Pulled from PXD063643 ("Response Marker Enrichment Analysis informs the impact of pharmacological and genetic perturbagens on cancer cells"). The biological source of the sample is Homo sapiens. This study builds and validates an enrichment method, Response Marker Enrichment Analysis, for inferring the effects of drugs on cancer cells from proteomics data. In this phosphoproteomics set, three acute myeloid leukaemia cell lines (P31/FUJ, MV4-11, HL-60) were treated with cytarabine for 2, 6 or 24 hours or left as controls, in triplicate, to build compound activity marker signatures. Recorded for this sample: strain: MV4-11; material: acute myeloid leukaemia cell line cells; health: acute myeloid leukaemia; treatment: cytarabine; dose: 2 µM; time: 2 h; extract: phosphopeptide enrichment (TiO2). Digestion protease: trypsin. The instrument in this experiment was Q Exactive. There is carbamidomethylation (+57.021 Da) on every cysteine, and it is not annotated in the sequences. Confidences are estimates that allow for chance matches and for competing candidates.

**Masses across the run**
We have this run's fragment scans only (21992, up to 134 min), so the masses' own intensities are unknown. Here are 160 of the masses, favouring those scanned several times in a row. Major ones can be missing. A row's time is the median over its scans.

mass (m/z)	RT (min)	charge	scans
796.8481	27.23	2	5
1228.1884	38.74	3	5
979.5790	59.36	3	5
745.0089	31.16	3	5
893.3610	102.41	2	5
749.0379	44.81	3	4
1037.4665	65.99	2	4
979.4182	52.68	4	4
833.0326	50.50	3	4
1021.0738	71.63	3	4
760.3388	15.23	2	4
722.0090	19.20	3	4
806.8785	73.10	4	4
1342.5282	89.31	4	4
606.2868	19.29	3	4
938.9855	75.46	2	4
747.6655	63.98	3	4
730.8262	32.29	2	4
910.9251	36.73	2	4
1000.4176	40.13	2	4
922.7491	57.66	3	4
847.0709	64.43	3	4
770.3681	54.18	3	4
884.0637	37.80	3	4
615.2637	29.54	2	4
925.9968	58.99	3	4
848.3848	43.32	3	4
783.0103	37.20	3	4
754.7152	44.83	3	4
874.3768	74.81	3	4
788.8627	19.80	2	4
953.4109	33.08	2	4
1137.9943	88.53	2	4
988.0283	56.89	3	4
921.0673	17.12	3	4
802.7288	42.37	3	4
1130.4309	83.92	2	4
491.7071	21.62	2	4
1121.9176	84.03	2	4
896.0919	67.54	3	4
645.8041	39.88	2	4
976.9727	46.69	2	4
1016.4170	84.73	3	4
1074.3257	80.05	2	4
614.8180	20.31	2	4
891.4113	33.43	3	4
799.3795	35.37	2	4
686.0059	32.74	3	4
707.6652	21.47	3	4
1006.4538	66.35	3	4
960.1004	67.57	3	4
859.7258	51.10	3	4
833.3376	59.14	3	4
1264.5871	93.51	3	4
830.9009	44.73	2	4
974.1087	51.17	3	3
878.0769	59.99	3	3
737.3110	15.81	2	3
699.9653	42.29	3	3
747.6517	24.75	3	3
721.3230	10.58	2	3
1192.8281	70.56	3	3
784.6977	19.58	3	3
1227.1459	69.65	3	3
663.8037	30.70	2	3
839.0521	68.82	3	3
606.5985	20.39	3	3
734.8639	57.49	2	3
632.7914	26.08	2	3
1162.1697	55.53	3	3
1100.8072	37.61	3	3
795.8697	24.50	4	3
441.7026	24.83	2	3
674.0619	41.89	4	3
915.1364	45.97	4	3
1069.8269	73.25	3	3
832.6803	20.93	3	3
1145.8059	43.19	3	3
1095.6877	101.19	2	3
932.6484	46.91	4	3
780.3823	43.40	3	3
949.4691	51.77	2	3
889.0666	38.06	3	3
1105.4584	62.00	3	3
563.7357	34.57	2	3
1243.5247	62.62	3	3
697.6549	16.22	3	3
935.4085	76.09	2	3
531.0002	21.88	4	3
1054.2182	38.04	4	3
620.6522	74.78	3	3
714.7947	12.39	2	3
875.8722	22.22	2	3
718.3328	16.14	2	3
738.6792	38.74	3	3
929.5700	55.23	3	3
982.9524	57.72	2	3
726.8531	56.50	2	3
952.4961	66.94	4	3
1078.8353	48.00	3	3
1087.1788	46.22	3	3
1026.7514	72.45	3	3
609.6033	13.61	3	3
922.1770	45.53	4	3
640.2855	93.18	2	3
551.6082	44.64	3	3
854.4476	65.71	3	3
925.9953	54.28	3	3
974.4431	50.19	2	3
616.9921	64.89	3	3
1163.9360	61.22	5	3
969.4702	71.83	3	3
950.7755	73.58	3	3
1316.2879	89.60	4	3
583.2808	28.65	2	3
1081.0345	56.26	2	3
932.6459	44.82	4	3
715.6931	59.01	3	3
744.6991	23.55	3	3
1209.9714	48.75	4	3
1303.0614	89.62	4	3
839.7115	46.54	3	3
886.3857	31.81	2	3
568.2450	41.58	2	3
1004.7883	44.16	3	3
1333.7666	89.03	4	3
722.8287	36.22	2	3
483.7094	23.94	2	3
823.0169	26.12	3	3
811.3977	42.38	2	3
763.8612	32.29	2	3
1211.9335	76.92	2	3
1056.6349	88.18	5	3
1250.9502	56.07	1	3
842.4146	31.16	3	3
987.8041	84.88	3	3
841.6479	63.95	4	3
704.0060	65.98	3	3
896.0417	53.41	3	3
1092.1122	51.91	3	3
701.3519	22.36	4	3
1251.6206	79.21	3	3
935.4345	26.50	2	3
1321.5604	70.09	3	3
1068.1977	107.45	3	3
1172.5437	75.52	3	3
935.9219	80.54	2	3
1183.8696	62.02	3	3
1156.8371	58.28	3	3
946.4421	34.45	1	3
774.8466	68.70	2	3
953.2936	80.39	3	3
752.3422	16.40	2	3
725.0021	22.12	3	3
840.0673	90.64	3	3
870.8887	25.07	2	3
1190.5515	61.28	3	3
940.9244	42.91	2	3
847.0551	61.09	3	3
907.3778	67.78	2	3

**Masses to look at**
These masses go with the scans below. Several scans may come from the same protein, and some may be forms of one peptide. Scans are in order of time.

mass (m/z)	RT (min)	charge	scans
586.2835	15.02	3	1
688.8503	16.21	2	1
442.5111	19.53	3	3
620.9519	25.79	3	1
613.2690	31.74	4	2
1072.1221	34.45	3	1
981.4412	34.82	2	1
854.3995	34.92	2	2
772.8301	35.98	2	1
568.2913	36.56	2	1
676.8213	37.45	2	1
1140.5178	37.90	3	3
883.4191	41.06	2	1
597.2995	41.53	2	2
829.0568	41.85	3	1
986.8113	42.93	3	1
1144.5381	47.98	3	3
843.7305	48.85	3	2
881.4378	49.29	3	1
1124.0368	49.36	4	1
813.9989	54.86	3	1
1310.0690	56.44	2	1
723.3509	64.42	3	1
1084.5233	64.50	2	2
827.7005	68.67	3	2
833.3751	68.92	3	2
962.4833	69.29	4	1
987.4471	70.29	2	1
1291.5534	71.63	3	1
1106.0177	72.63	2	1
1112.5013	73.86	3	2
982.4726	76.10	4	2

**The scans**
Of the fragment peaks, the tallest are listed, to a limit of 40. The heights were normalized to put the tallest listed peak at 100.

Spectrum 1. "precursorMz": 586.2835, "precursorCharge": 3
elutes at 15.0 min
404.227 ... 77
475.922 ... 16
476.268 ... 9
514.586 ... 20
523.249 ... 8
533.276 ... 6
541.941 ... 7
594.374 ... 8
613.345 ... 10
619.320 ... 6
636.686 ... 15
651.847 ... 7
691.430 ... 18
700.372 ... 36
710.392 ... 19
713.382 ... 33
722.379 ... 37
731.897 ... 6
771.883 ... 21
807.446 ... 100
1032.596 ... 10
Sequence: QSPGSTS(ph)PKPPHTLSR
Assignment confidence: toss-up
Not ruled out: QSPGS(ph)TSPKPPHTLSR (long shot); QS(ph)PGSTSPKPPHTLSR (long shot); QSPGST(ph)SPKPPHTLSR (long shot)
The peaks do not settle the modification site.
Protein: Ribosomal RNA-processing protein 8 (RRP8, O43159)
Fragments explained for the first candidate:
404.227 ... 77 <y7++>
475.922 ... 16 <?>
476.268 ... 9 <?>
514.586 ... 20 <y14+++>
523.249 ... 8 <?>
533.276 ... 6 <?>
541.941 ... 7 <?>
594.374 ... 8 <?>
613.345 ... 10 <y5+>
619.320 ... 6 <?>
636.686 ... 15 <?>
651.847 ... 7 <?>
691.430 ... 18 <?>
700.372 ... 36 <?>
710.392 ... 19 <y6+>
713.382 ... 33 <?>
722.379 ... 37 <y14-H3PO4++>
731.897 ... 6 <?>
771.883 ... 21 <?>
807.446 ... 100 <y7+>
1032.596 ... 10 <y9+>

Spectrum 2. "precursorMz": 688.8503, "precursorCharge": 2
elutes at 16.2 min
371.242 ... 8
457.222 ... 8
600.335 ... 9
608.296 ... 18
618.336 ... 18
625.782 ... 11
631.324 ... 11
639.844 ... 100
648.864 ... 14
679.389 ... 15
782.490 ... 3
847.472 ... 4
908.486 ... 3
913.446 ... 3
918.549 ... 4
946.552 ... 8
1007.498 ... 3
Sequence: LTRPAAS(ph)PAVGEK
Assignment confidence: very likely
Protein: CLK4-associating serine/arginine rich protein (CLASRP, Q8N2M8)
Peaks accounted for:
371.242 ... 8 <b3+>
457.222 ... 8 <?>
600.335 ... 9 <y6+>
608.296 ... 18 <?>
618.336 ... 18 <?>
625.782 ... 11 <?>
631.324 ... 11 <?>
639.844 ... 100 <?>
648.864 ... 14 <?>
679.389 ... 15 <b7-H3PO4+>
782.490 ... 3 <?>
847.472 ... 4 <b9-H3PO4+>
908.486 ... 3 <y10-H3PO4+>
913.446 ... 3 <?>
918.549 ... 4 <?>
946.552 ... 8 <b10-H3PO4+>
1007.498 ... 3 <?>

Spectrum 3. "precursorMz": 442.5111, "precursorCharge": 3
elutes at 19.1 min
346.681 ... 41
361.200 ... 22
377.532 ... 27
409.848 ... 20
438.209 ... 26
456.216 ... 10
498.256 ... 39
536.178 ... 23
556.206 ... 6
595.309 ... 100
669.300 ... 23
Sequence: RS(ph)ET(ph)PPHWR
Assignment confidence: near certain
Protein: Peptidyl-prolyl cis-trans isomerase G (PPIG, Q13427)
Peaks accounted for:
346.681 ... 41 <y5++>
361.200 ... 22 <y2+>
377.532 ... 27 <?>
409.848 ... 20 <precursor-H3PO4+++>
438.209 ... 26 <?>
456.216 ... 10 <?>
498.256 ... 39 <y3+>
536.178 ... 23 <b4-H3PO4+>
556.206 ... 6 <?>
595.309 ... 100 <y4+>
669.300 ... 23 <?>

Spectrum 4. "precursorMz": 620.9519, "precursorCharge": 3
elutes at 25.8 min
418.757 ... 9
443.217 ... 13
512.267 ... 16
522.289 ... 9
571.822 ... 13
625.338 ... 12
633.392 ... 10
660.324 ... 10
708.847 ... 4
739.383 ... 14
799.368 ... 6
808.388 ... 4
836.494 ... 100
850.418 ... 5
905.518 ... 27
Sequence: AWRET(ph)NVGQNTTRFT
Assignment confidence: toss-up
Protein: Isoform 2 of NIPA-like protein 2 (NIPAL2, Q9H841-1), if the peptide is right
Peaks accounted for:
418.757 ... 9 <?>
443.217 ... 13 <?>
512.267 ... 16 <y9++>
522.289 ... 9 <?>
571.822 ... 13 <?>
625.338 ... 12 <y5+>
633.392 ... 10 <?>
660.324 ... 10 <?>
708.847 ... 4 <?>
739.383 ... 14 <y6+>
799.368 ... 6 <?>
808.388 ... 4 <?>
836.494 ... 100 <?>
850.418 ... 5 <y7-NH3+>
905.518 ... 27 <?>

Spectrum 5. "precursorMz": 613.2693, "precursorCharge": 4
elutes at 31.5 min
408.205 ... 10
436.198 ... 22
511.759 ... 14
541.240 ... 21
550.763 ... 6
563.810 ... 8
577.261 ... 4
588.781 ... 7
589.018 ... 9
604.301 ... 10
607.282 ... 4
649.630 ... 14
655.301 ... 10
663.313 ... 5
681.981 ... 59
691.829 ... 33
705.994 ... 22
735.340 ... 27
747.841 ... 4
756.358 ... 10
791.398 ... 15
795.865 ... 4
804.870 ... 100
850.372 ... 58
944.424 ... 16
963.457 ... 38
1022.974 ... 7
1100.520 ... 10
Sequence: AS(ph)PAPGSGHPEGPGAHLDMNSLDR
Assignment confidence: likely
Not ruled out: ASPAPGS(ph)GHPEGPGAHLDMNSLDR (long shot)
The peaks do not settle the modification site.
Protein: Mitochondrial import receptor subunit TOM70 (TOMM70, O94826)
Fragments explained for the first candidate:
408.205 ... 10 <?>
436.198 ... 22 <?>
511.759 ... 14 <?>
541.240 ... 21 <?>
550.763 ... 6 <y9++>
563.810 ... 8 <?>
577.261 ... 4 <?>
588.781 ... 7 <precursor-H3PO4++++>
589.018 ... 9 <?>
604.301 ... 10 <y5+>
607.282 ... 4 <b8-H3PO4+>
649.630 ... 14 <y19+++>
655.301 ... 10 <?>
663.313 ... 5 <y12++>
681.981 ... 59 <y20+++>
691.829 ... 33 <y13++>
705.994 ... 22 <?>
735.340 ... 27 <y6+>
747.841 ... 4 <y14-NH3++>
756.358 ... 10 <y14++>
791.398 ... 15 <?>
795.865 ... 4 <y15-H2O++>
804.870 ... 100 <y15++>
850.372 ... 58 <y7+>
944.424 ... 16 <?>
963.457 ... 38 <y8+>
1022.974 ... 7 <?>
1100.520 ... 10 <y9+>

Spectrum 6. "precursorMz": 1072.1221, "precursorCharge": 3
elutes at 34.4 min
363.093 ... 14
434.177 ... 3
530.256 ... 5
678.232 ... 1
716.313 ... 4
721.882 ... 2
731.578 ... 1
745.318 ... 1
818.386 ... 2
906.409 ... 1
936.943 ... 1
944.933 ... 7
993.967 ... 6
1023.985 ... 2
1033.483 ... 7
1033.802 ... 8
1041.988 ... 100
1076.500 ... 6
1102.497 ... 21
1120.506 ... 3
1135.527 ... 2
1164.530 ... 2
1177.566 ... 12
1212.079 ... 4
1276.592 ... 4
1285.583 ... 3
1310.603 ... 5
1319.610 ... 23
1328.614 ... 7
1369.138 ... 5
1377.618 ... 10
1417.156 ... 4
Sequence: CSDVSELSSS(ph)PPGPYHQEPYVCKPEER
Assignment confidence: very likely
Protein: 5'-AMP-activated protein kinase subunit beta-1 (PRKAB1, Q9Y478)
Peaks accounted for:
363.093 ... 14 <b3+>
434.177 ... 3 <?>
530.256 ... 5 <y4+>
678.232 ... 1 <b6+>
716.313 ... 4 <?>
721.882 ... 2 <?>
731.578 ... 1 <?>
745.318 ... 1 <?>
818.386 ... 2 <y6+>
906.409 ... 1 <?>
936.943 ... 1 <?>
944.933 ... 7 <y15++>
993.967 ... 6 <?>
1023.985 ... 2 <?>
1033.483 ... 7 <y17-NH3++>
1033.802 ... 8 <?>
1041.988 ... 100 <y17++>
1076.500 ... 6 <y18-H3PO4++>
1102.497 ... 21 <?>
1120.506 ... 3 <?>
1135.527 ... 2 <?>
1164.530 ... 2 <?>
1177.566 ... 12 <y9+>
1212.079 ... 4 <?>
1276.592 ... 4 <?>
1285.583 ... 3 <?>
1310.603 ... 5 <?>
1319.610 ... 23 <?>
1328.614 ... 7 <?>
1369.138 ... 5 <?>
1377.618 ... 10 <?>
1417.156 ... 4 <?>

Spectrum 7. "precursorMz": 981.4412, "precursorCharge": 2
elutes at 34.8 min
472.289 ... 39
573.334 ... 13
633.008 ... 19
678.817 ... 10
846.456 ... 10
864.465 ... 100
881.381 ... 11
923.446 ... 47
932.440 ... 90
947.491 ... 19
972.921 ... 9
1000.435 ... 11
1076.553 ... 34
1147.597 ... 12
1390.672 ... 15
Sequence: LSSWDQAET(ph)PGHTPSLR
Assignment confidence: near certain
Protein: Splicing factor 3B subunit 1 (SF3B1, O75533)
Peaks accounted for:
472.289 ... 39 <y4+>
573.334 ... 13 <y5+>
633.008 ... 19 <?>
678.817 ... 10 <?>
846.456 ... 10 <y8-H2O+>
864.465 ... 100 <y8+>
881.381 ... 11 <y15++>
923.446 ... 47 <?>
932.440 ... 90 <precursor-H3PO4++>
947.491 ... 19 <y9-H3PO4+>
972.921 ... 9 <precursor-NH3++>
1000.435 ... 11 <b9-H3PO4+>
1076.553 ... 34 <y10-H3PO4+>
1147.597 ... 12 <y11-H3PO4+>
1390.672 ... 15 <y13-H3PO4+>

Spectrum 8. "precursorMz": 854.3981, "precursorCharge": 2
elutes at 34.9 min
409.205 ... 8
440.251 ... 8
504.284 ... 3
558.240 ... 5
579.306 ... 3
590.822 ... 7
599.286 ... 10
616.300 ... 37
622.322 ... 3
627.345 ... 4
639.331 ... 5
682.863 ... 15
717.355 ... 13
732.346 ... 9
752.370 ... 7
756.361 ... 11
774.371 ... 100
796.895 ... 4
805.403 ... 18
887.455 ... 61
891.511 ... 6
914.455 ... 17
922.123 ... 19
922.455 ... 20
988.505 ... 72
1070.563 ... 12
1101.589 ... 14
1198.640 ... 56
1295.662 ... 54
Sequence: ASSPS(ph)PLTIGTPESQR
Assignment confidence: very likely
Not ruled out: ASS(ph)PSPLTIGTPESQR (long shot)
The peaks do not settle the modification site.
Protein: mRNA-decapping enzyme 1A (DCP1A, Q9NPI6)
Fragments explained for the first candidate:
409.205 ... 8 <?>
440.251 ... 8 <?>
504.284 ... 3 <?>
558.240 ... 5 <?>
579.306 ... 3 <?>
590.822 ... 7 <y11-H2O++>
599.286 ... 10 <?>
616.300 ... 37 <y5+>
622.322 ... 3 <b7-H3PO4+>
627.345 ... 4 <?>
639.331 ... 5 <?>
682.863 ... 15 <y13-H3PO4++>
717.355 ... 13 <y6+>
732.346 ... 9 <?>
752.370 ... 7 <?>
756.361 ... 11 <y7-H2O+>
774.371 ... 100 <y7+>
796.895 ... 4 <?>
805.403 ... 18 <precursor-H3PO4++>
887.455 ... 61 <y8+>
891.511 ... 6 <?>
914.455 ... 17 <?>
922.123 ... 19 <?>
922.455 ... 20 <?>
988.505 ... 72 <y9+>
1070.563 ... 12 <?>
1101.589 ... 14 <y10+>
1198.640 ... 56 <y11+>
1295.662 ... 54 <?>

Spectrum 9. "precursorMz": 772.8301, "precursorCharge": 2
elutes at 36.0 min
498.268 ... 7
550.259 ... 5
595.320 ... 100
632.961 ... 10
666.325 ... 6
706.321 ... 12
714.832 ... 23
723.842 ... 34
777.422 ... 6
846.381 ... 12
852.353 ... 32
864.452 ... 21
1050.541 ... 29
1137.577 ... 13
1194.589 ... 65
Sequence: DHGSWSLS(ph)PPPER
Assignment confidence: very likely
Protein: Serine/threonine-protein kinase 11-interacting protein (STK11IP, Q8N1F8)
Peaks accounted for:
498.268 ... 7 <y4+>
550.259 ... 5 <?>
595.320 ... 100 <y5+>
632.961 ... 10 <?>
666.325 ... 6 <y12-H3PO4++>
706.321 ... 12 <y12-H2O++>
714.832 ... 23 <?>
723.842 ... 34 <precursor-H3PO4++>
777.422 ... 6 <y7-H3PO4+>
846.381 ... 12 <?>
852.353 ... 32 <b8-H3PO4+>
864.452 ... 21 <y8-H3PO4+>
1050.541 ... 29 <y9-H3PO4+>
1137.577 ... 13 <y10-H3PO4+>
1194.589 ... 65 <y11-H3PO4+>

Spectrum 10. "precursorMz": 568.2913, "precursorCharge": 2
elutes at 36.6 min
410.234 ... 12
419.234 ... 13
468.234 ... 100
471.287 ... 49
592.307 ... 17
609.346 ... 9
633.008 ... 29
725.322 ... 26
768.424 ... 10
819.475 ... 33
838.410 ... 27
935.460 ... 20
Sequence: SLPLSS(ph)PNIK
Assignment confidence: likely
Not ruled out: SLPLS(ph)SPNIK (long shot)
The peaks do not settle the modification site.
Protein: Ankyrin repeat and KH domain-containing protein 1 (ANKHD1, Q8IWZ3)
Fragments explained for the first candidate:
410.234 ... 12 <?>
419.234 ... 13 <?>
468.234 ... 100 <y8++>
471.287 ... 49 <?>
592.307 ... 17 <?>
609.346 ... 9 <?>
633.008 ... 29 <?>
725.322 ... 26 <y6+>
768.424 ... 10 <?>
819.475 ... 33 <?>
838.410 ... 27 <y7+>
935.460 ... 20 <y8+>

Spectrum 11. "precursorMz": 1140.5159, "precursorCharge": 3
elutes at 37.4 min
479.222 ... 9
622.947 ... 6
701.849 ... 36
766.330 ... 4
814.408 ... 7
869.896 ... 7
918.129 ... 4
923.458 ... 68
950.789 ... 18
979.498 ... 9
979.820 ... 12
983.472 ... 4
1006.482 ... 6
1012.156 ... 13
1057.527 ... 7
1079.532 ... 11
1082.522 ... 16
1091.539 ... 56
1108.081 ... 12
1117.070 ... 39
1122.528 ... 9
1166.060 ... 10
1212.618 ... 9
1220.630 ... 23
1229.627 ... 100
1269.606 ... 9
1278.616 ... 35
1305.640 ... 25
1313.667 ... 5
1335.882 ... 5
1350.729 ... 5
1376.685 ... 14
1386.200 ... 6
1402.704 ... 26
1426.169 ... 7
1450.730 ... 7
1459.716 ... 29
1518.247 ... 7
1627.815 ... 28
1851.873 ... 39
Sequence: GTEPS(ph)PGGTPQPSRPVS(ph)PAGPPEGVPEEAQPPR
Assignment confidence: toss-up
Not ruled out: GT(ph)EPSPGGTPQPSRPVS(ph)PAGPPEGVPEEAQPPR (long shot); GTEPSPGGT(ph)PQPSRPVS(ph)PAGPPEGVPEEAQPPR (long shot); GTEPS(ph)PGGTPQPS(ph)RPVSPAGPPEGVPEEAQPPR (long shot)
The peaks do not settle the modification site.
Protein: B-cell CLL/lymphoma 7 protein family member C (BCL7C, Q8WUZ0)
Fragments explained for the first candidate:
479.222 ... 9 <?>
622.947 ... 6 <?>
701.849 ... 36 <y13++>
766.330 ... 4 <b9-H3PO4+>
814.408 ... 7 <y16++>
869.896 ... 7 <?>
918.129 ... 4 <?>
923.458 ... 68 <y8+>
950.789 ... 18 <?>
979.498 ... 9 <?>
979.820 ... 12 <?>
983.472 ... 4 <?>
1006.482 ... 6 <?>
1012.156 ... 13 <?>
1057.527 ... 7 <?>
1079.532 ... 11 <?>
1082.522 ... 16 <?>
1091.539 ... 56 <?>
1108.081 ... 12 <?>
1117.070 ... 39 <y22-H3PO4++>
1122.528 ... 9 <?>
1166.060 ... 10 <y22++>
1212.618 ... 9 <?>
1220.630 ... 23 <?>
1229.627 ... 100 <y24-H3PO4++>
1269.606 ... 9 <y24-H2O++>
1278.616 ... 35 <y24++>
1305.640 ... 25 <y12+>
1313.667 ... 5 <?>
1335.882 ... 5 <?>
1350.729 ... 5 <?>
1376.685 ... 14 <?>
1386.200 ... 6 <?>
1402.704 ... 26 <y13+>
1426.169 ... 7 <y28-NH3++>
1450.730 ... 7 <?>
1459.716 ... 29 <y14+>
1518.247 ... 7 <?>
1627.815 ... 28 <y16+>
1851.873 ... 39 <?>

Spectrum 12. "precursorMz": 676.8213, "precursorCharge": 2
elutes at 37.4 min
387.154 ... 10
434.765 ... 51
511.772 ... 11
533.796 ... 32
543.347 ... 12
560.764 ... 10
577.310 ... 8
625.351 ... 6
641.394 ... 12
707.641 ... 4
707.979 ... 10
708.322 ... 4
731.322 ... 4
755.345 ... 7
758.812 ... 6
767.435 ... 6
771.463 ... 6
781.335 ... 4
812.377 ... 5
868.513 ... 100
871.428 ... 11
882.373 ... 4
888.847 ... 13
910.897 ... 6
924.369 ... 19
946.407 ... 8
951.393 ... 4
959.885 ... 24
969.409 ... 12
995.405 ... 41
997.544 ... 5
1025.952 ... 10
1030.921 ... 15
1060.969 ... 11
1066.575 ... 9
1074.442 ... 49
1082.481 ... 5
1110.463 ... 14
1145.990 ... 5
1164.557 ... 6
Sequence: TSS(ph)EPEVSVLPK
Assignment confidence: near certain
Protein: PML-RARA-regulated adapter molecule 1 (PRAM1, Q96QH2)
Peaks accounted for:
387.154 ... 10 <b4-H3PO4+>
434.765 ... 51 <y8++>
511.772 ... 11 <?>
533.796 ... 32 <y10-H3PO4++>
543.347 ... 12 <y5+>
560.764 ... 10 <?>
577.310 ... 8 <y11-H3PO4++>
625.351 ... 6 <PEVSVL internal>
641.394 ... 12 <?>
707.641 ... 4 <?>
707.979 ... 10 <?>
708.322 ... 4 <?>
731.322 ... 4 <?>
755.345 ... 7 <?>
758.812 ... 6 <?>
767.435 ... 6 <?>
771.463 ... 6 <y7+>
781.335 ... 4 <?>
812.377 ... 5 <?>
868.513 ... 100 <y8+>
871.428 ... 11 <?>
882.373 ... 4 <?>
888.847 ... 13 <?>
910.897 ... 6 <?>
924.369 ... 19 <?>
946.407 ... 8 <?>
951.393 ... 4 <?>
959.885 ... 24 <?>
969.409 ... 12 <?>
995.405 ... 41 <?>
997.544 ... 5 <y9+>
1025.952 ... 10 <?>
1030.921 ... 15 <?>
1060.969 ... 11 <?>
1066.575 ... 9 <y10-H3PO4+>
1074.442 ... 49 <?>
1082.481 ... 5 <?>
1110.463 ... 14 <?>
1145.990 ... 5 <?>
1164.557 ... 6 <y10+>

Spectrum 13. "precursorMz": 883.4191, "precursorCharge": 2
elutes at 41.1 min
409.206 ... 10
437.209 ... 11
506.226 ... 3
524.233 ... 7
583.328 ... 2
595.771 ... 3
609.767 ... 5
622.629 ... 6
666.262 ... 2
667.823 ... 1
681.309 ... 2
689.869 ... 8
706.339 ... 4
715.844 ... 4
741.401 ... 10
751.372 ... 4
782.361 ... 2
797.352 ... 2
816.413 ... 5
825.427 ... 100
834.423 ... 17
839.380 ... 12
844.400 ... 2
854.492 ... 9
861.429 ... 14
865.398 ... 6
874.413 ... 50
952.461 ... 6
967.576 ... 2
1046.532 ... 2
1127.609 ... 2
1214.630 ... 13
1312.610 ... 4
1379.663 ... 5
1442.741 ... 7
Sequence: QPDISCILGTGGKS(ph)PR
Assignment confidence: near certain
Protein: Nuclear pore complex protein Nup107 (NUP107, P57740)
Peaks accounted for:
409.206 ... 10 <?>
437.209 ... 11 <b4-NH3+>
506.226 ... 3 <?>
524.233 ... 7 <b5-NH3+>
583.328 ... 2 <y6-H3PO4+>
595.771 ... 3 <?>
609.767 ... 5 <?>
622.629 ... 6 <?>
666.262 ... 2 <?>
667.823 ... 1 <?>
681.309 ... 2 <y6+>
689.869 ... 8 <?>
706.339 ... 4 <?>
715.844 ... 4 <?>
741.401 ... 10 <y8-H3PO4+>
751.372 ... 4 <?>
782.361 ... 2 <y7+>
797.352 ... 2 <b7-NH3+>
816.413 ... 5 <?>
825.427 ... 100 <?>
834.423 ... 17 <precursor-H3PO4++>
839.380 ... 12 <y8+>
844.400 ... 2 <?>
854.492 ... 9 <y9-H3PO4+>
861.429 ... 14 <?>
865.398 ... 6 <?>
874.413 ... 50 <precursor-H2O++>
952.461 ... 6 <y9+>
967.576 ... 2 <y10-H3PO4+>
1046.532 ... 2 <?>
1127.609 ... 2 <y11-H3PO4+>
1214.630 ... 13 <y12-H3PO4+>
1312.610 ... 4 <y12+>
1379.663 ... 5 <?>
1442.741 ... 7 <y14-H3PO4+>

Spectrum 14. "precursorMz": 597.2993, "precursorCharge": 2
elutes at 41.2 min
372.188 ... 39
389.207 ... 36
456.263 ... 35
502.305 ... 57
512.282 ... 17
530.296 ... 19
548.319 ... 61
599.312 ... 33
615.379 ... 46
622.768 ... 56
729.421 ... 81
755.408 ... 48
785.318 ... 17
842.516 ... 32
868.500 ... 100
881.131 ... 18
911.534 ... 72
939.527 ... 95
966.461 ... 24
Sequence: SPS(ph)LNLLQNK
Assignment confidence: very likely
Not ruled out: S(ph)PSLNLLQNK (long shot)
The peaks do not settle the modification site.
Protein: Receptor-interacting serine/threonine-protein kinase 2 (RIPK2, O43353)
Fragments explained for the first candidate:
372.188 ... 39 <y3-NH3+>
389.207 ... 36 <y3+>
456.263 ... 35 <y8-H3PO4++>
502.305 ... 57 <y4+>
512.282 ... 17 <?>
530.296 ... 19 <?>
548.319 ... 61 <precursor-H3PO4++>
599.312 ... 33 <?>
615.379 ... 46 <y5+>
622.768 ... 56 <?>
729.421 ... 81 <y6+>
755.408 ... 48 <?>
785.318 ... 17 <?>
842.516 ... 32 <y7+>
868.500 ... 100 <?>
881.131 ... 18 <?>
911.534 ... 72 <y8-H3PO4+>
939.527 ... 95 <?>
966.461 ... 24 <?>

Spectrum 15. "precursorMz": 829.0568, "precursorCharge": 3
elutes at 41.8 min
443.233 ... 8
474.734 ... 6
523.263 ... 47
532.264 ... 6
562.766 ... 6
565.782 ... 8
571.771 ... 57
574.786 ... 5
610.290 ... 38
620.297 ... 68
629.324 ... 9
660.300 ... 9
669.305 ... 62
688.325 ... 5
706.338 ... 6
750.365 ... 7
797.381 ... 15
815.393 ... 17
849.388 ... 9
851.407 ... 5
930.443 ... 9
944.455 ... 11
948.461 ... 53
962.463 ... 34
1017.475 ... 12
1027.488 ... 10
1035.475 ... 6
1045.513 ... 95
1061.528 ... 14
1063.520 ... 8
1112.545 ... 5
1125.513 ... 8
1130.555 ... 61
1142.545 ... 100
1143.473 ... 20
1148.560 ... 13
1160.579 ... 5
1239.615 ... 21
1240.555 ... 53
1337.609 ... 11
Sequence: IPMTPTSSFVSPPPPTAS(ph)PHSNR
Assignment confidence: likely
Not ruled out: IPMTPTSSFVSPPPPTASPHS(ph)NR (long shot)
The peaks do not settle the modification site.
Protein: Interferon regulatory factor 2-binding protein 2 (IRF2BP2, Q7Z5L9)
Fragments explained for the first candidate:
443.233 ... 8 <b4+>
474.734 ... 6 <y9-H3PO4++>
523.263 ... 47 <y10-H3PO4++>
532.264 ... 6 <?>
562.766 ... 6 <?>
565.782 ... 8 <?>
571.771 ... 57 <?>
574.786 ... 5 <?>
610.290 ... 38 <?>
620.297 ... 68 <?>
629.324 ... 9 <?>
660.300 ... 9 <y12-H2O++>
669.305 ... 62 <y12++>
688.325 ... 5 <?>
706.338 ... 6 <?>
750.365 ... 7 <y7-H3PO4+>
797.381 ... 15 <b8-H2O+>
815.393 ... 17 <b8+>
849.388 ... 9 <?>
851.407 ... 5 <y8-H3PO4+>
930.443 ... 9 <?>
944.455 ... 11 <b9-H2O+>
948.461 ... 53 <y9-H3PO4+>
962.463 ... 34 <b9+>
1017.475 ... 12 <?>
1027.488 ... 10 <?>
1035.475 ... 6 <?>
1045.513 ... 95 <y10-H3PO4+>
1061.528 ... 14 <b10+>
1063.520 ... 8 <?>
1112.545 ... 5 <?>
1125.513 ... 8 <?>
1130.555 ... 61 <b11-H2O+>
1142.545 ... 100 <?>
1143.473 ... 20 <y10+>
1148.560 ... 13 <b11+>
1160.579 ... 5 <?>
1239.615 ... 21 <y12-H3PO4+>
1240.555 ... 53 <y11+>
1337.609 ... 11 <y12+>

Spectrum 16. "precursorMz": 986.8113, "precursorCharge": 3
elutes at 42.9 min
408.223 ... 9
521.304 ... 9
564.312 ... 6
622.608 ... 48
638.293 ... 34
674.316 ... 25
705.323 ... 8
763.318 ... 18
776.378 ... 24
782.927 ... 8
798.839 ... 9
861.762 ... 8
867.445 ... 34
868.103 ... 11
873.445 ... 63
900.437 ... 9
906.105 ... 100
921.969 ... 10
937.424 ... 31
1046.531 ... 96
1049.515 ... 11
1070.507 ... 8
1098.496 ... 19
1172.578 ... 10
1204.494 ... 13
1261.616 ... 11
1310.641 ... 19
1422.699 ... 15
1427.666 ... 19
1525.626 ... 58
Sequence: ELPPAAAIGATSLVAAPHSSSSS(ph)PSKDSSR
Assignment confidence: long shot
Not ruled out: ELPPAAAIGATSLVAAPHSSS(ph)SSPSKDSSR (long shot); ELPPAAAIGATSLVAAPHSSSS(ph)SPSKDSSR (long shot); ELPPAAAIGATSLVAAPHSS(ph)SSSPSKDSSR (long shot)
The peaks do not settle the modification site.
Protein: GTPase-activating protein and VPS9 domain-containing protein 1 (GAPVD1, Q14C86), if the peptide is right
Fragments explained for the first candidate:
408.223 ... 9 <PPAAA internal>
521.304 ... 9 <?>
564.312 ... 6 <?>
622.608 ... 48 <?>
638.293 ... 34 <?>
674.316 ... 25 <?>
705.323 ... 8 <?>
763.318 ... 18 <y14++>
776.378 ... 24 <y7+>
782.927 ... 8 <?>
798.839 ... 9 <y15++>
861.762 ... 8 <?>
867.445 ... 34 <?>
868.103 ... 11 <?>
873.445 ... 63 <?>
900.437 ... 9 <?>
906.105 ... 100 <y28+++>
921.969 ... 10 <?>
937.424 ... 31 <?>
1046.531 ... 96 <?>
1049.515 ... 11 <y22-H3PO4++>
1070.507 ... 8 <?>
1098.496 ... 19 <y22++>
1172.578 ... 10 <?>
1204.494 ... 13 <y11+>
1261.616 ... 11 <y26++>
1310.641 ... 19 <?>
1422.699 ... 15 <?>
1427.666 ... 19 <y14-H3PO4+>
1525.626 ... 58 <y14+>

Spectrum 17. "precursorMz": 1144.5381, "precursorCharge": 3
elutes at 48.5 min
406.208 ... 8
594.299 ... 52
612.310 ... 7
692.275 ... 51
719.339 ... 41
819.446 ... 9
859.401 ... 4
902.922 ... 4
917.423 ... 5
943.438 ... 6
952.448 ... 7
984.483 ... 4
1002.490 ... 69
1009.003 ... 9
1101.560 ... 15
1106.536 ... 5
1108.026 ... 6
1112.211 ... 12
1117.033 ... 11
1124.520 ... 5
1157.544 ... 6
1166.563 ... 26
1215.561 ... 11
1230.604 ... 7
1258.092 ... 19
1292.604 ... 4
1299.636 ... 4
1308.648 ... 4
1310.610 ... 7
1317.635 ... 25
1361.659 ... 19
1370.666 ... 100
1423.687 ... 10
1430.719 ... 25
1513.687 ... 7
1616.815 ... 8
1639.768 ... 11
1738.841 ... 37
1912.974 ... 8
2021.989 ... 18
Sequence: VQPGCYLPSNPEAIVLDIDYKSGT(ph)PMQSAAK picked at isotope +2
Assignment confidence: long shot
Not ruled out: VQPGCYLPSNPEAIVLDIDY(ph)KSGTPMQSAAK picked at isotope +2 (long shot); VQPGCYLPSNPEAIVLDIDYKS(ph)GTPMQSAAK picked at isotope +2 (long shot)
The peaks do not settle the modification site.
Protein: Phosphatidylinositol 4-kinase alpha (PI4KA, P42356), if the peptide is right
Fragments explained for the first candidate:
406.208 ... 8 <?>
594.299 ... 52 <?>
612.310 ... 7 <?>
692.275 ... 51 <?>
719.339 ... 41 <?>
819.446 ... 9 <?>
859.401 ... 4 <?>
902.922 ... 4 <y16++>
917.423 ... 5 <?>
943.438 ... 6 <y17-H2O++>
952.448 ... 7 <y17++>
984.483 ... 4 <?>
1002.490 ... 69 <b9+>
1009.003 ... 9 <y18++>
1101.560 ... 15 <?>
1106.536 ... 5 <?>
1108.026 ... 6 <?>
1112.211 ... 12 <?>
1117.033 ... 11 <?>
1124.520 ... 5 <?>
1157.544 ... 6 <y21++>
1166.563 ... 26 <?>
1215.561 ... 11 <?>
1230.604 ... 7 <b22++>
1258.092 ... 19 <y23++>
1292.604 ... 4 <?>
1299.636 ... 4 <?>
1308.648 ... 4 <?>
1310.610 ... 7 <?>
1317.635 ... 25 <?>
1361.659 ... 19 <?>
1370.666 ... 100 <?>
1423.687 ... 10 <?>
1430.719 ... 25 <?>
1513.687 ... 7 <?>
1616.815 ... 8 <y30-H3PO4++>
1639.768 ... 11 <?>
1738.841 ... 37 <?>
1912.974 ... 8 <?>
2021.989 ... 18 <?>

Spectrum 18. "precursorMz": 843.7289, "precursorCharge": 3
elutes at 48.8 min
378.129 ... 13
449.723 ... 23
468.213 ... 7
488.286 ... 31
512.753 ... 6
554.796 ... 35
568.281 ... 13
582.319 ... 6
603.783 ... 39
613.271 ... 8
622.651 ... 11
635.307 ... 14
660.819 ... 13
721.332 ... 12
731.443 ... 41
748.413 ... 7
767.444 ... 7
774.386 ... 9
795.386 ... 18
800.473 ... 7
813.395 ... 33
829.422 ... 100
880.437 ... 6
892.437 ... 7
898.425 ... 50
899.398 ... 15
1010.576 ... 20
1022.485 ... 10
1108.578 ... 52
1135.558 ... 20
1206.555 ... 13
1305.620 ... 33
Sequence: LSPFHGSSPPQSTPLS(ph)PPPLT(ph)PK
Assignment confidence: very likely
Protein: Dedicator of cytokinesis protein 5 (DOCK5, Q9H7D0)
Peaks accounted for:
378.129 ... 13 <?>
449.723 ... 23 <y8-H3PO4++>
468.213 ... 7 <?>
488.286 ... 31 <?>
512.753 ... 6 <?>
554.796 ... 35 <y10-H3PO4++>
568.281 ... 13 <b11++>
582.319 ... 6 <?>
603.783 ... 39 <y10++>
613.271 ... 8 <PFHGSS internal>
622.651 ... 11 <?>
635.307 ... 14 <y5+>
660.819 ... 13 <?>
721.332 ... 12 <?>
731.443 ... 41 <y7-H3PO4+>
748.413 ... 7 <?>
767.444 ... 7 <?>
774.386 ... 9 <?>
795.386 ... 18 <b8-H2O+>
800.473 ... 7 <?>
813.395 ... 33 <b8+>
829.422 ... 100 <y7+>
880.437 ... 6 <?>
892.437 ... 7 <b9-H2O+>
898.425 ... 50 <?>
899.398 ... 15 <b17++>
1010.576 ... 20 <?>
1022.485 ... 10 <?>
1108.578 ... 52 <y10-H3PO4+>
1135.558 ... 20 <b11+>
1206.555 ... 13 <y10+>
1305.620 ... 33 <b13-H2O+>

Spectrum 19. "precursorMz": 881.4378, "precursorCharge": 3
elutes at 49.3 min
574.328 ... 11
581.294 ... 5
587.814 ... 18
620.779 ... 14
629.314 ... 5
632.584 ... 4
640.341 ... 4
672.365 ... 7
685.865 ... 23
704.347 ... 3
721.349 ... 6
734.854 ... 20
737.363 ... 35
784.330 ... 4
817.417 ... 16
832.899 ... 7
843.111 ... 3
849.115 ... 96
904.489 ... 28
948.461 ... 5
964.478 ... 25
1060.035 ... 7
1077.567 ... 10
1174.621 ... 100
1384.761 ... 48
Sequence: RREPES(ph)PPASAPIPLFGADTIGQR
Assignment confidence: very likely
Protein: Tetratricopeptide repeat protein 28 (TTC28, Q96AY4)
Peaks accounted for:
574.328 ... 11 <y5+>
581.294 ... 5 <?>
587.814 ... 18 <y11++>
620.779 ... 14 <b11-H2O++>
629.314 ... 5 <b12-H3PO4++>
632.584 ... 4 <?>
640.341 ... 4 <?>
672.365 ... 7 <?>
685.865 ... 23 <b13-H3PO4++>
704.347 ... 3 <?>
721.349 ... 6 <?>
734.854 ... 20 <b13++>
737.363 ... 35 <b6-H3PO4+>
784.330 ... 4 <?>
817.417 ... 16 <y8+>
832.899 ... 7 <?>
843.111 ... 3 <?>
849.115 ... 96 <?>
904.489 ... 28 <y18++>
948.461 ... 5 <?>
964.478 ... 25 <y9+>
1060.035 ... 7 <?>
1077.567 ... 10 <y10+>
1174.621 ... 100 <y11+>
1384.761 ... 48 <y13+>

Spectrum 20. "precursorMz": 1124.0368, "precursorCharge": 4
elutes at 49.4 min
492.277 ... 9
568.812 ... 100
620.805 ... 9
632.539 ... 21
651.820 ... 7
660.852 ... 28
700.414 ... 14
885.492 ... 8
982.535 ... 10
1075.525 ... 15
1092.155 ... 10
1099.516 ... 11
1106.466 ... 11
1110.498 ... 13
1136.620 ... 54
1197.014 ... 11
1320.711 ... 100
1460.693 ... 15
Sequence: RFEHGSPSYIQVTS(ph)PLSQQVQTQS(ph)PTQPSPGPGQALQNVR picked at isotope +1
Assignment confidence: long shot
Not ruled out: RFEHGS(ph)PSYIQVTSPLSQQVQTQS(ph)PTQPSPGPGQALQNVR picked at isotope +1 (long shot); RFEHGS(ph)PSYIQVTS(ph)PLSQQVQTQSPTQPSPGPGQALQNVR picked at isotope +1 (long shot)
The peaks do not settle the modification site.
Protein: E1A-binding protein p400 (EP400, Q96L91) (or a close relative), if the peptide is right
Fragments explained for the first candidate:
492.277 ... 9 <?>
568.812 ... 100 <y11++>
620.805 ... 9 <?>
632.539 ... 21 <?>
651.820 ... 7 <b11++>
660.852 ... 28 <y13++>
700.414 ... 14 <y6+>
885.492 ... 8 <y8+>
982.535 ... 10 <y9+>
1075.525 ... 15 <?>
1092.155 ... 10 <?>
1099.516 ... 11 <?>
1106.466 ... 11 <?>
1110.498 ... 13 <?>
1136.620 ... 54 <y11+>
1197.014 ... 11 <?>
1320.711 ... 100 <y13+>
1460.693 ... 15 <?>

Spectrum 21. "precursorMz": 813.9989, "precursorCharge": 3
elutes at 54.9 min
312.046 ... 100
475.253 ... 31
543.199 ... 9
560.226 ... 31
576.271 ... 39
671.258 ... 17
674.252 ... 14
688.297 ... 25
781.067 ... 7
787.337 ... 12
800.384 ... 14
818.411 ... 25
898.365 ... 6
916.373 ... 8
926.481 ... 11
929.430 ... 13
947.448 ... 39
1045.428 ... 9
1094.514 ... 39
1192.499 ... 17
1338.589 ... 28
Sequence: WCNVQSTQDEFEELTMS(ph)QK
Assignment confidence: likely
Not ruled out: WCNVQSTQDEFEELT(ph)MSQK (long shot)
The peaks do not settle the modification site.
Protein: Deoxycytidine kinase (DCK, P27707)
Fragments explained for the first candidate:
312.046 ... 100 <?>
475.253 ... 31 <?>
543.199 ... 9 <b4-NH3+>
560.226 ... 31 <b4+>
576.271 ... 39 <y5-H3PO4+>
671.258 ... 17 <b5-NH3+>
674.252 ... 14 <y5+>
688.297 ... 25 <b5+>
781.067 ... 7 <?>
787.337 ... 12 <y6+>
800.384 ... 14 <?>
818.411 ... 25 <y7-H3PO4+>
898.365 ... 6 <y7-H2O+>
916.373 ... 8 <y7+>
926.481 ... 11 <?>
929.430 ... 13 <?>
947.448 ... 39 <y8-H3PO4+>
1045.428 ... 9 <y8+>
1094.514 ... 39 <y9-H3PO4+>
1192.499 ... 17 <y9+>
1338.589 ... 28 <y11-H3PO4+>

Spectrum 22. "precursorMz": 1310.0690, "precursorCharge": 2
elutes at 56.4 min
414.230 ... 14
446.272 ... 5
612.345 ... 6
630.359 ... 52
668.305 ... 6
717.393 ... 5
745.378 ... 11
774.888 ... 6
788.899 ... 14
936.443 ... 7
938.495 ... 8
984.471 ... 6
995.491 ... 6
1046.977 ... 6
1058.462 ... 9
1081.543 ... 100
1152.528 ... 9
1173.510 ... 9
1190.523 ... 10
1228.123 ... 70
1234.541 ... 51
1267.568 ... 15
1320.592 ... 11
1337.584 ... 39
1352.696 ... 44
Sequence: no peptide assigned

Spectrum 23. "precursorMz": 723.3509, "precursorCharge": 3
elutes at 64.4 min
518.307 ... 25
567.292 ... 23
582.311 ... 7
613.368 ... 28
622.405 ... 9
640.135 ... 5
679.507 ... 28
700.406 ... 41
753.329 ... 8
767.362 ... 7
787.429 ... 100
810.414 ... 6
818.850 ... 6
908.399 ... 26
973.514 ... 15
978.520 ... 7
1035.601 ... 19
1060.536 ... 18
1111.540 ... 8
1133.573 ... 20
Sequence: KS(ph)PVGMLDLSSWSSPEVLR
Assignment confidence: very likely
Protein: Pericentrin (PCNT, O95613)
Peaks accounted for:
518.307 ... 25 <?>
567.292 ... 23 <?>
582.311 ... 7 <b6-H3PO4+>
613.368 ... 28 <y5+>
622.405 ... 9 <?>
640.135 ... 5 <?>
679.507 ... 28 <?>
700.406 ... 41 <y6+>
753.329 ... 8 <?>
767.362 ... 7 <?>
787.429 ... 100 <y7+>
810.414 ... 6 <y14++>
818.850 ... 6 <?>
908.399 ... 26 <b8+>
973.514 ... 15 <y8+>
978.520 ... 7 <?>
1035.601 ... 19 <?>
1060.536 ... 18 <y9+>
1111.540 ... 8 <?>
1133.573 ... 20 <?>

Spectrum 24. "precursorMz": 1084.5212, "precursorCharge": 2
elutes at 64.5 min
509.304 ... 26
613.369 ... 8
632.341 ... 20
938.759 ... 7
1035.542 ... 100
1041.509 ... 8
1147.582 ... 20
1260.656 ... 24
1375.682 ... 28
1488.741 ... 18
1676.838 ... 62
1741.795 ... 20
Sequence: KS(ph)PVGMLDLSSWSSPEVLR
Assignment confidence: very likely
Protein: Pericentrin (PCNT, O95613)
Peaks accounted for:
509.304 ... 26 <?>
613.369 ... 8 <y5+>
632.341 ... 20 <?>
938.759 ... 7 <?>
1035.542 ... 100 <precursor-H3PO4++>
1041.509 ... 8 <?>
1147.582 ... 20 <y10+>
1260.656 ... 24 <y11+>
1375.682 ... 28 <y12+>
1488.741 ... 18 <y13+>
1676.838 ... 62 <y15+>
1741.795 ... 20 <?>

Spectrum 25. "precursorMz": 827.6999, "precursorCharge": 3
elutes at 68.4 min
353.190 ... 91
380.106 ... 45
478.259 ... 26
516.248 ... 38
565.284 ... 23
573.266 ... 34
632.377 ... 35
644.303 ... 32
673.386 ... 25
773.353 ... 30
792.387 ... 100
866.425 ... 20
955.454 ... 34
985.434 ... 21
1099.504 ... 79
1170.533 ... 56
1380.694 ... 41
Sequence: (ac)-S(ph)LQYGAEETPLAGSYGAADSFPK
Assignment confidence: very likely
Protein: Ras-related GTP-binding protein C (RRAGC, Q9HB90)
Peaks accounted for:
353.190 ... 91 <?>
380.106 ... 45 <?>
478.259 ... 26 <y4+>
516.248 ... 38 <b4-H3PO4+>
565.284 ... 23 <?>
573.266 ... 34 <b5-H3PO4+>
632.377 ... 35 <?>
644.303 ... 32 <b6-H3PO4+>
673.386 ... 25 <?>
773.353 ... 30 <b7-H3PO4+>
792.387 ... 100 <y8+>
866.425 ... 20 <?>
955.454 ... 34 <y9+>
985.434 ... 21 <?>
1099.504 ... 79 <y11+>
1170.533 ... 56 <y12+>
1380.694 ... 41 <y14+>

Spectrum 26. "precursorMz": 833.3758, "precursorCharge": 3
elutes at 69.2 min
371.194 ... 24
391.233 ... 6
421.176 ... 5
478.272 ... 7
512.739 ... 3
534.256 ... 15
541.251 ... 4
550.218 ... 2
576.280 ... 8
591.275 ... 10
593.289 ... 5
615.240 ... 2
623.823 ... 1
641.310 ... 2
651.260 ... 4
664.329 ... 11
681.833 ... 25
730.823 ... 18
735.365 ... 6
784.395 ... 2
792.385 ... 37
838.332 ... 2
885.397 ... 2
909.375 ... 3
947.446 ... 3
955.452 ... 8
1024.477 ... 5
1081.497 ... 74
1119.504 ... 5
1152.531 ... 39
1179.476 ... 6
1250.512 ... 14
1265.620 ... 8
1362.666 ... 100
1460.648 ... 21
Sequence: none found

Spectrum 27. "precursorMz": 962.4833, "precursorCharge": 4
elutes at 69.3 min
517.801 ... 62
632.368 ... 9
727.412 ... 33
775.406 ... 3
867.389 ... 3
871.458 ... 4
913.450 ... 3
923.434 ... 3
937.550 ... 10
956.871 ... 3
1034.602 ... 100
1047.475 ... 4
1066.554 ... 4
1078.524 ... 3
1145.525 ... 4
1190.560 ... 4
Sequence: FTSSQTQSPT(ph)PPKPPSPSFELGLSSFPPLPGAAGNLK
Assignment confidence: long shot
Not ruled out: FTSSQTQSPTPPKPPS(ph)PSFELGLSSFPPLPGAAGNLK (long shot)
The peaks do not settle the modification site.
Protein: La-related protein 4B (LARP4B, Q92615), if the peptide is right
Fragments explained for the first candidate:
517.801 ... 62 <y11++>
632.368 ... 9 <?>
727.412 ... 33 <y8+>
775.406 ... 3 <?>
867.389 ... 3 <b8+>
871.458 ... 4 <?>
913.450 ... 3 <?>
923.434 ... 3 <b17++>
937.550 ... 10 <y10+>
956.871 ... 3 <?>
1034.602 ... 100 <y11+>
1047.475 ... 4 <b10-H3PO4+>
1066.554 ... 4 <?>
1078.524 ... 3 <?>
1145.525 ... 4 <?>
1190.560 ... 4 <?>

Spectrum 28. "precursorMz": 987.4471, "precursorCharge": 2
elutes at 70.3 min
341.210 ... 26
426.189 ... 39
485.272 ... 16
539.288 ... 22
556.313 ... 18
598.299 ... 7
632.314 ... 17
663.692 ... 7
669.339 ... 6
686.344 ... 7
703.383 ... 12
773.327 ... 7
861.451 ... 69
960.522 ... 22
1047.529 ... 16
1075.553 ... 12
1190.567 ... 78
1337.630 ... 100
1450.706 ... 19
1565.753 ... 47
Sequence: S(ph)QLDLFDDVGTFASGPPK
Assignment confidence: near certain
Protein: ADP-ribosylation factor GTPase-activating protein 2 (ARFGAP2, Q8N6H7)
Peaks accounted for:
341.210 ... 26 <?>
426.189 ... 39 <?>
485.272 ... 16 <y5+>
539.288 ... 22 <b5-H3PO4+>
556.313 ... 18 <y6+>
598.299 ... 7 <?>
632.314 ... 17 <?>
663.692 ... 7 <?>
669.339 ... 6 <?>
686.344 ... 7 <b6-H3PO4+>
703.383 ... 12 <y7+>
773.327 ... 7 <?>
861.451 ... 69 <y9+>
960.522 ... 22 <y10+>
1047.529 ... 16 <?>
1075.553 ... 12 <y11+>
1190.567 ... 78 <y12+>
1337.630 ... 100 <y13+>
1450.706 ... 19 <y14+>
1565.753 ... 47 <y15+>

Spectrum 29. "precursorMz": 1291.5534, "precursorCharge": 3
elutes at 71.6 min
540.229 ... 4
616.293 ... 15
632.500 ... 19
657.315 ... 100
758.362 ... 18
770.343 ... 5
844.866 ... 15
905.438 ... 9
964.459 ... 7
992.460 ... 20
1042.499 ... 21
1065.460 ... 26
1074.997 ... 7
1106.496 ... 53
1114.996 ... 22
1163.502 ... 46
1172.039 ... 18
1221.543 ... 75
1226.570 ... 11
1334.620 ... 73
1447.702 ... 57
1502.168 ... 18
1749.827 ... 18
Sequence: MS(ph)FSSNLNHYGMTHVASVS(ph)DVLLDNSFTPPCQR picked at isotope +1
Assignment confidence: long shot
Not ruled out: MSFS(ph)SNLNHYGMTHVASVS(ph)DVLLDNSFTPPCQR picked at isotope +1 (long shot); MSFSS(ph)NLNHYGMTHVASVS(ph)DVLLDNSFTPPCQR picked at isotope +1 (long shot); MS(ph)FSSNLNHYGMTHVAS(ph)VSDVLLDNSFTPPCQR picked at isotope +1 (long shot)
The peaks do not settle the modification site.
Protein: Acetyl-CoA carboxylase 1 (ACACA, Q13085), if the peptide is right
Fragments explained for the first candidate:
540.229 ... 4 <?>
616.293 ... 15 <?>
632.500 ... 19 <?>
657.315 ... 100 <y5+>
758.362 ... 18 <y6+>
770.343 ... 5 <?>
844.866 ... 15 <b15-H3PO4++>
905.438 ... 9 <y7+>
964.459 ... 7 <?>
992.460 ... 20 <y8+>
1042.499 ... 21 <?>
1065.460 ... 26 <?>
1074.997 ... 7 <?>
1106.496 ... 53 <y9+>
1114.996 ... 22 <?>
1163.502 ... 46 <b10-H3PO4+>
1172.039 ... 18 <?>
1221.543 ... 75 <y10+>
1226.570 ... 11 <?>
1334.620 ... 73 <y11+>
1447.702 ... 57 <y12+>
1502.168 ... 18 <?>
1749.827 ... 18 <?>

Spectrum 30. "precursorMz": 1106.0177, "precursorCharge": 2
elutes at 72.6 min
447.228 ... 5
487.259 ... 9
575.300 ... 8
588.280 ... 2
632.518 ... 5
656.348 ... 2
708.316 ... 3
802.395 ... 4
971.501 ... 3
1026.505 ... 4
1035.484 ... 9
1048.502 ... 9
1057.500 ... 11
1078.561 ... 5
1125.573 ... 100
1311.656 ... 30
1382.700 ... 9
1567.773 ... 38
Sequence: TYS(ph)LVGQAWPGPLADMAPTR
Assignment confidence: likely
Not ruled out: T(ph)YSLVGQAWPGPLADMAPTR (long shot)
The peaks do not settle the modification site.
Protein: Linker for activation of T-cells family member 2 (LAT2, Q9GZY6)
Fragments explained for the first candidate:
447.228 ... 5 <b4-H3PO4+>
487.259 ... 9 <?>
575.300 ... 8 <y5+>
588.280 ... 2 <?>
632.518 ... 5 <?>
656.348 ... 2 <?>
708.316 ... 3 <?>
802.395 ... 4 <?>
971.501 ... 3 <y9+>
1026.505 ... 4 <?>
1035.484 ... 9 <?>
1048.502 ... 9 <?>
1057.500 ... 11 <?>
1078.561 ... 5 <?>
1125.573 ... 100 <y11+>
1311.656 ... 30 <y12+>
1382.700 ... 9 <y13+>
1567.773 ... 38 <y15+>

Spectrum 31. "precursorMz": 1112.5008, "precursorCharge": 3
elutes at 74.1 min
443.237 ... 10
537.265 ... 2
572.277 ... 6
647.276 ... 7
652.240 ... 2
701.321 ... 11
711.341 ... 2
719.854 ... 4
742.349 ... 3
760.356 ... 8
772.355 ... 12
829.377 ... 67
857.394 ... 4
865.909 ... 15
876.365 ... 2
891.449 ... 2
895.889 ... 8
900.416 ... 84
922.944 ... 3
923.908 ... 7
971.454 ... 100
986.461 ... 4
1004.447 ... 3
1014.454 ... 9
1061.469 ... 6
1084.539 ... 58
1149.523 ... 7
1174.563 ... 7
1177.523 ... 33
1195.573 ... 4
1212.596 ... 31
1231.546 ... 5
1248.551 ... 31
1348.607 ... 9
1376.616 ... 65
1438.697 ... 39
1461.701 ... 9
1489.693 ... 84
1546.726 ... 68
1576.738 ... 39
Sequence: DSLGDFIEHYAQLGPSS(ph)PEQLAAGAEEGGGPR
Assignment confidence: very likely
Protein: Transcriptional regulator protein Pur-beta (PURB, Q96QR8)
Peaks accounted for:
443.237 ... 10 <y5+>
537.265 ... 2 <?>
572.277 ... 6 <y6+>
647.276 ... 7 <?>
652.240 ... 2 <?>
701.321 ... 11 <y7+>
711.341 ... 2 <y15-NH3++>
719.854 ... 4 <y15++>
742.349 ... 3 <?>
760.356 ... 8 <?>
772.355 ... 12 <y8+>
829.377 ... 67 <y9+>
857.394 ... 4 <b16-NH3++>
865.909 ... 15 <b16++>
876.365 ... 2 <?>
891.449 ... 2 <?>
895.889 ... 8 <?>
900.416 ... 84 <y10+>
922.944 ... 3 <?>
923.908 ... 7 <y19++>
971.454 ... 100 <y11+>
986.461 ... 4 <a9+>
1004.447 ... 3 <?>
1014.454 ... 9 <b9+>
1061.469 ... 6 <?>
1084.539 ... 58 <y12+>
1149.523 ... 7 <a10+>
1174.563 ... 7 <?>
1177.523 ... 33 <b10+>
1195.573 ... 4 <y13-NH3+>
1212.596 ... 31 <y13+>
1231.546 ... 5 <?>
1248.551 ... 31 <b11+>
1348.607 ... 9 <?>
1376.616 ... 65 <b12+>
1438.697 ... 39 <y15+>
1461.701 ... 9 <y29-H3PO4++>
1489.693 ... 84 <b13+>
1546.726 ... 68 <b14+>
1576.738 ... 39 <?>

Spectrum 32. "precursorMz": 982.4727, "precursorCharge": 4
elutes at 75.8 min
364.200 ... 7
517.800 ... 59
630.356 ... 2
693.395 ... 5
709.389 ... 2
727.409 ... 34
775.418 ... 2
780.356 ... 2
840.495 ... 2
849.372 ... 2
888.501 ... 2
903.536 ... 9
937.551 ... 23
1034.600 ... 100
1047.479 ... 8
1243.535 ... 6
Sequence: FTSSQTQS(ph)PTPPKPPS(ph)PSFELGLSSFPPLPGAAGNLK
Assignment confidence: long shot
Not ruled out: FTSSQTQSPT(ph)PPKPPS(ph)PSFELGLSSFPPLPGAAGNLK (long shot); FTSSQTQS(ph)PTPPKPPSPSFELGLS(ph)SFPPLPGAAGNLK (long shot)
The peaks do not settle the modification site.
Protein: La-related protein 4B (LARP4B, Q92615), if the peptide is right
Fragments explained for the first candidate:
364.200 ... 7 <?>
517.800 ... 59 <y11++>
630.356 ... 2 <y7+>
693.395 ... 5 <?>
709.389 ... 2 <?>
727.409 ... 34 <y8+>
775.418 ... 2 <?>
780.356 ... 2 <b7+>
840.495 ... 2 <y9+>
849.372 ... 2 <b8-H3PO4+>
888.501 ... 2 <?>
903.536 ... 9 <?>
937.551 ... 23 <y10+>
1034.600 ... 100 <y11+>
1047.479 ... 8 <b10-H3PO4+>
1243.535 ... 6 <?>

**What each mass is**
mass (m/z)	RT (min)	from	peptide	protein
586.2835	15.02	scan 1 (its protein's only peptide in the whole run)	QSPGSTS(ph)PKPPHTLSR (site uncertain)	RRP8 (rests on one peptide)
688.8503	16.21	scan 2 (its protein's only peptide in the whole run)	LTRPAAS(ph)PAVGEK	CLASRP (rests on one peptide)
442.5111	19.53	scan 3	RS(ph)ET(ph)PPHWR	PPIG
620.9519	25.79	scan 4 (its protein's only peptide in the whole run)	AWRET(ph)NVGQNTTRFT (uncertain)	NIPAL2, if the peptide is right (rests on one peptide)
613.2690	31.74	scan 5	AS(ph)PAPGSGHPEGPGAHLDMNSLDR (site uncertain)	TOMM70
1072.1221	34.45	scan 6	CSDVSELSSS(ph)PPGPYHQEPYVCKPEER	PRKAB1
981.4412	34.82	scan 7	LSSWDQAET(ph)PGHTPSLR	SF3B1
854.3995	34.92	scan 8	ASSPS(ph)PLTIGTPESQR (site uncertain)	DCP1A
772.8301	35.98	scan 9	DHGSWSLS(ph)PPPER	STK11IP
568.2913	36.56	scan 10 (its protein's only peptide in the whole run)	SLPLSS(ph)PNIK (site uncertain)	ANKHD1 (rests on one peptide)
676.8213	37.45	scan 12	TSS(ph)EPEVSVLPK	PRAM1
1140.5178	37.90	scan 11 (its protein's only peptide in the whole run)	GTEPS(ph)PGGTPQPSRPVS(ph)PAGPPEGVPEEAQPPR (site uncertain)	BCL7C (rests on one peptide)
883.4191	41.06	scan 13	QPDISCILGTGGKS(ph)PR	NUP107
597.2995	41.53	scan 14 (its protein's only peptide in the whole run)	SPS(ph)LNLLQNK (site uncertain)	RIPK2 (rests on one peptide)
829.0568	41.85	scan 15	IPMTPTSSFVSPPPPTAS(ph)PHSNR (site uncertain)	IRF2BP2
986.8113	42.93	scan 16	ELPPAAAIGATSLVAAPHSSSSS(ph)PSKDSSR (only a guess)	GAPVD1, if the peptide is right
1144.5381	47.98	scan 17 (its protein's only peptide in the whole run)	VQPGCYLPSNPEAIVLDIDYKSGT(ph)PMQSAAK picked at isotope +2 (only a guess)	PI4KA, if the peptide is right (rests on one peptide)
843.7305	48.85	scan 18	LSPFHGSSPPQSTPLS(ph)PPPLT(ph)PK	DOCK5
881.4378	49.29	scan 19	RREPES(ph)PPASAPIPLFGADTIGQR	TTC28
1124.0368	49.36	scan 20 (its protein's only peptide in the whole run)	RFEHGSPSYIQVTS(ph)PLSQQVQTQS(ph)PTQPSPGPGQALQNVR picked at isotope +1 (only a guess)	EP400 (or a close relative), if the peptide is right (rests on one peptide)
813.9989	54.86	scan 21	WCNVQSTQDEFEELTMS(ph)QK (site uncertain)	DCK
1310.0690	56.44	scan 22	unlabelled	-
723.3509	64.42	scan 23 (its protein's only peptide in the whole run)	KS(ph)PVGMLDLSSWSSPEVLR	PCNT (rests on one peptide)
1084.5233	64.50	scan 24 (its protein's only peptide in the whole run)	KS(ph)PVGMLDLSSWSSPEVLR	PCNT (rests on one peptide)
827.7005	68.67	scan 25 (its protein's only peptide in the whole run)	(ac)-S(ph)LQYGAEETPLAGSYGAADSFPK	RRAGC (rests on one peptide)
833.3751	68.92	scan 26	unlabelled	-
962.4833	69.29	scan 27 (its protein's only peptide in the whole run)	FTSSQTQSPT(ph)PPKPPSPSFELGLSSFPPLPGAAGNLK (only a guess)	LARP4B, if the peptide is right (rests on one peptide)
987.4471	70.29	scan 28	S(ph)QLDLFDDVGTFASGPPK	ARFGAP2
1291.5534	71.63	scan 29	MS(ph)FSSNLNHYGMTHVASVS(ph)DVLLDNSFTPPCQR picked at isotope +1 (only a guess)	ACACA, if the peptide is right
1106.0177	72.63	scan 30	TYS(ph)LVGQAWPGPLADMAPTR (site uncertain)	LAT2
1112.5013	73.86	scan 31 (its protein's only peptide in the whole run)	DSLGDFIEHYAQLGPSS(ph)PEQLAAGAEEGGGPR	PURB (rests on one peptide)
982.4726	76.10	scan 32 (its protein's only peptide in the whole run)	FTSSQTQS(ph)PTPPKPPS(ph)PSFELGLSSFPPLPGAAGNLK (only a guess)	LARP4B, if the peptide is right (rests on one peptide)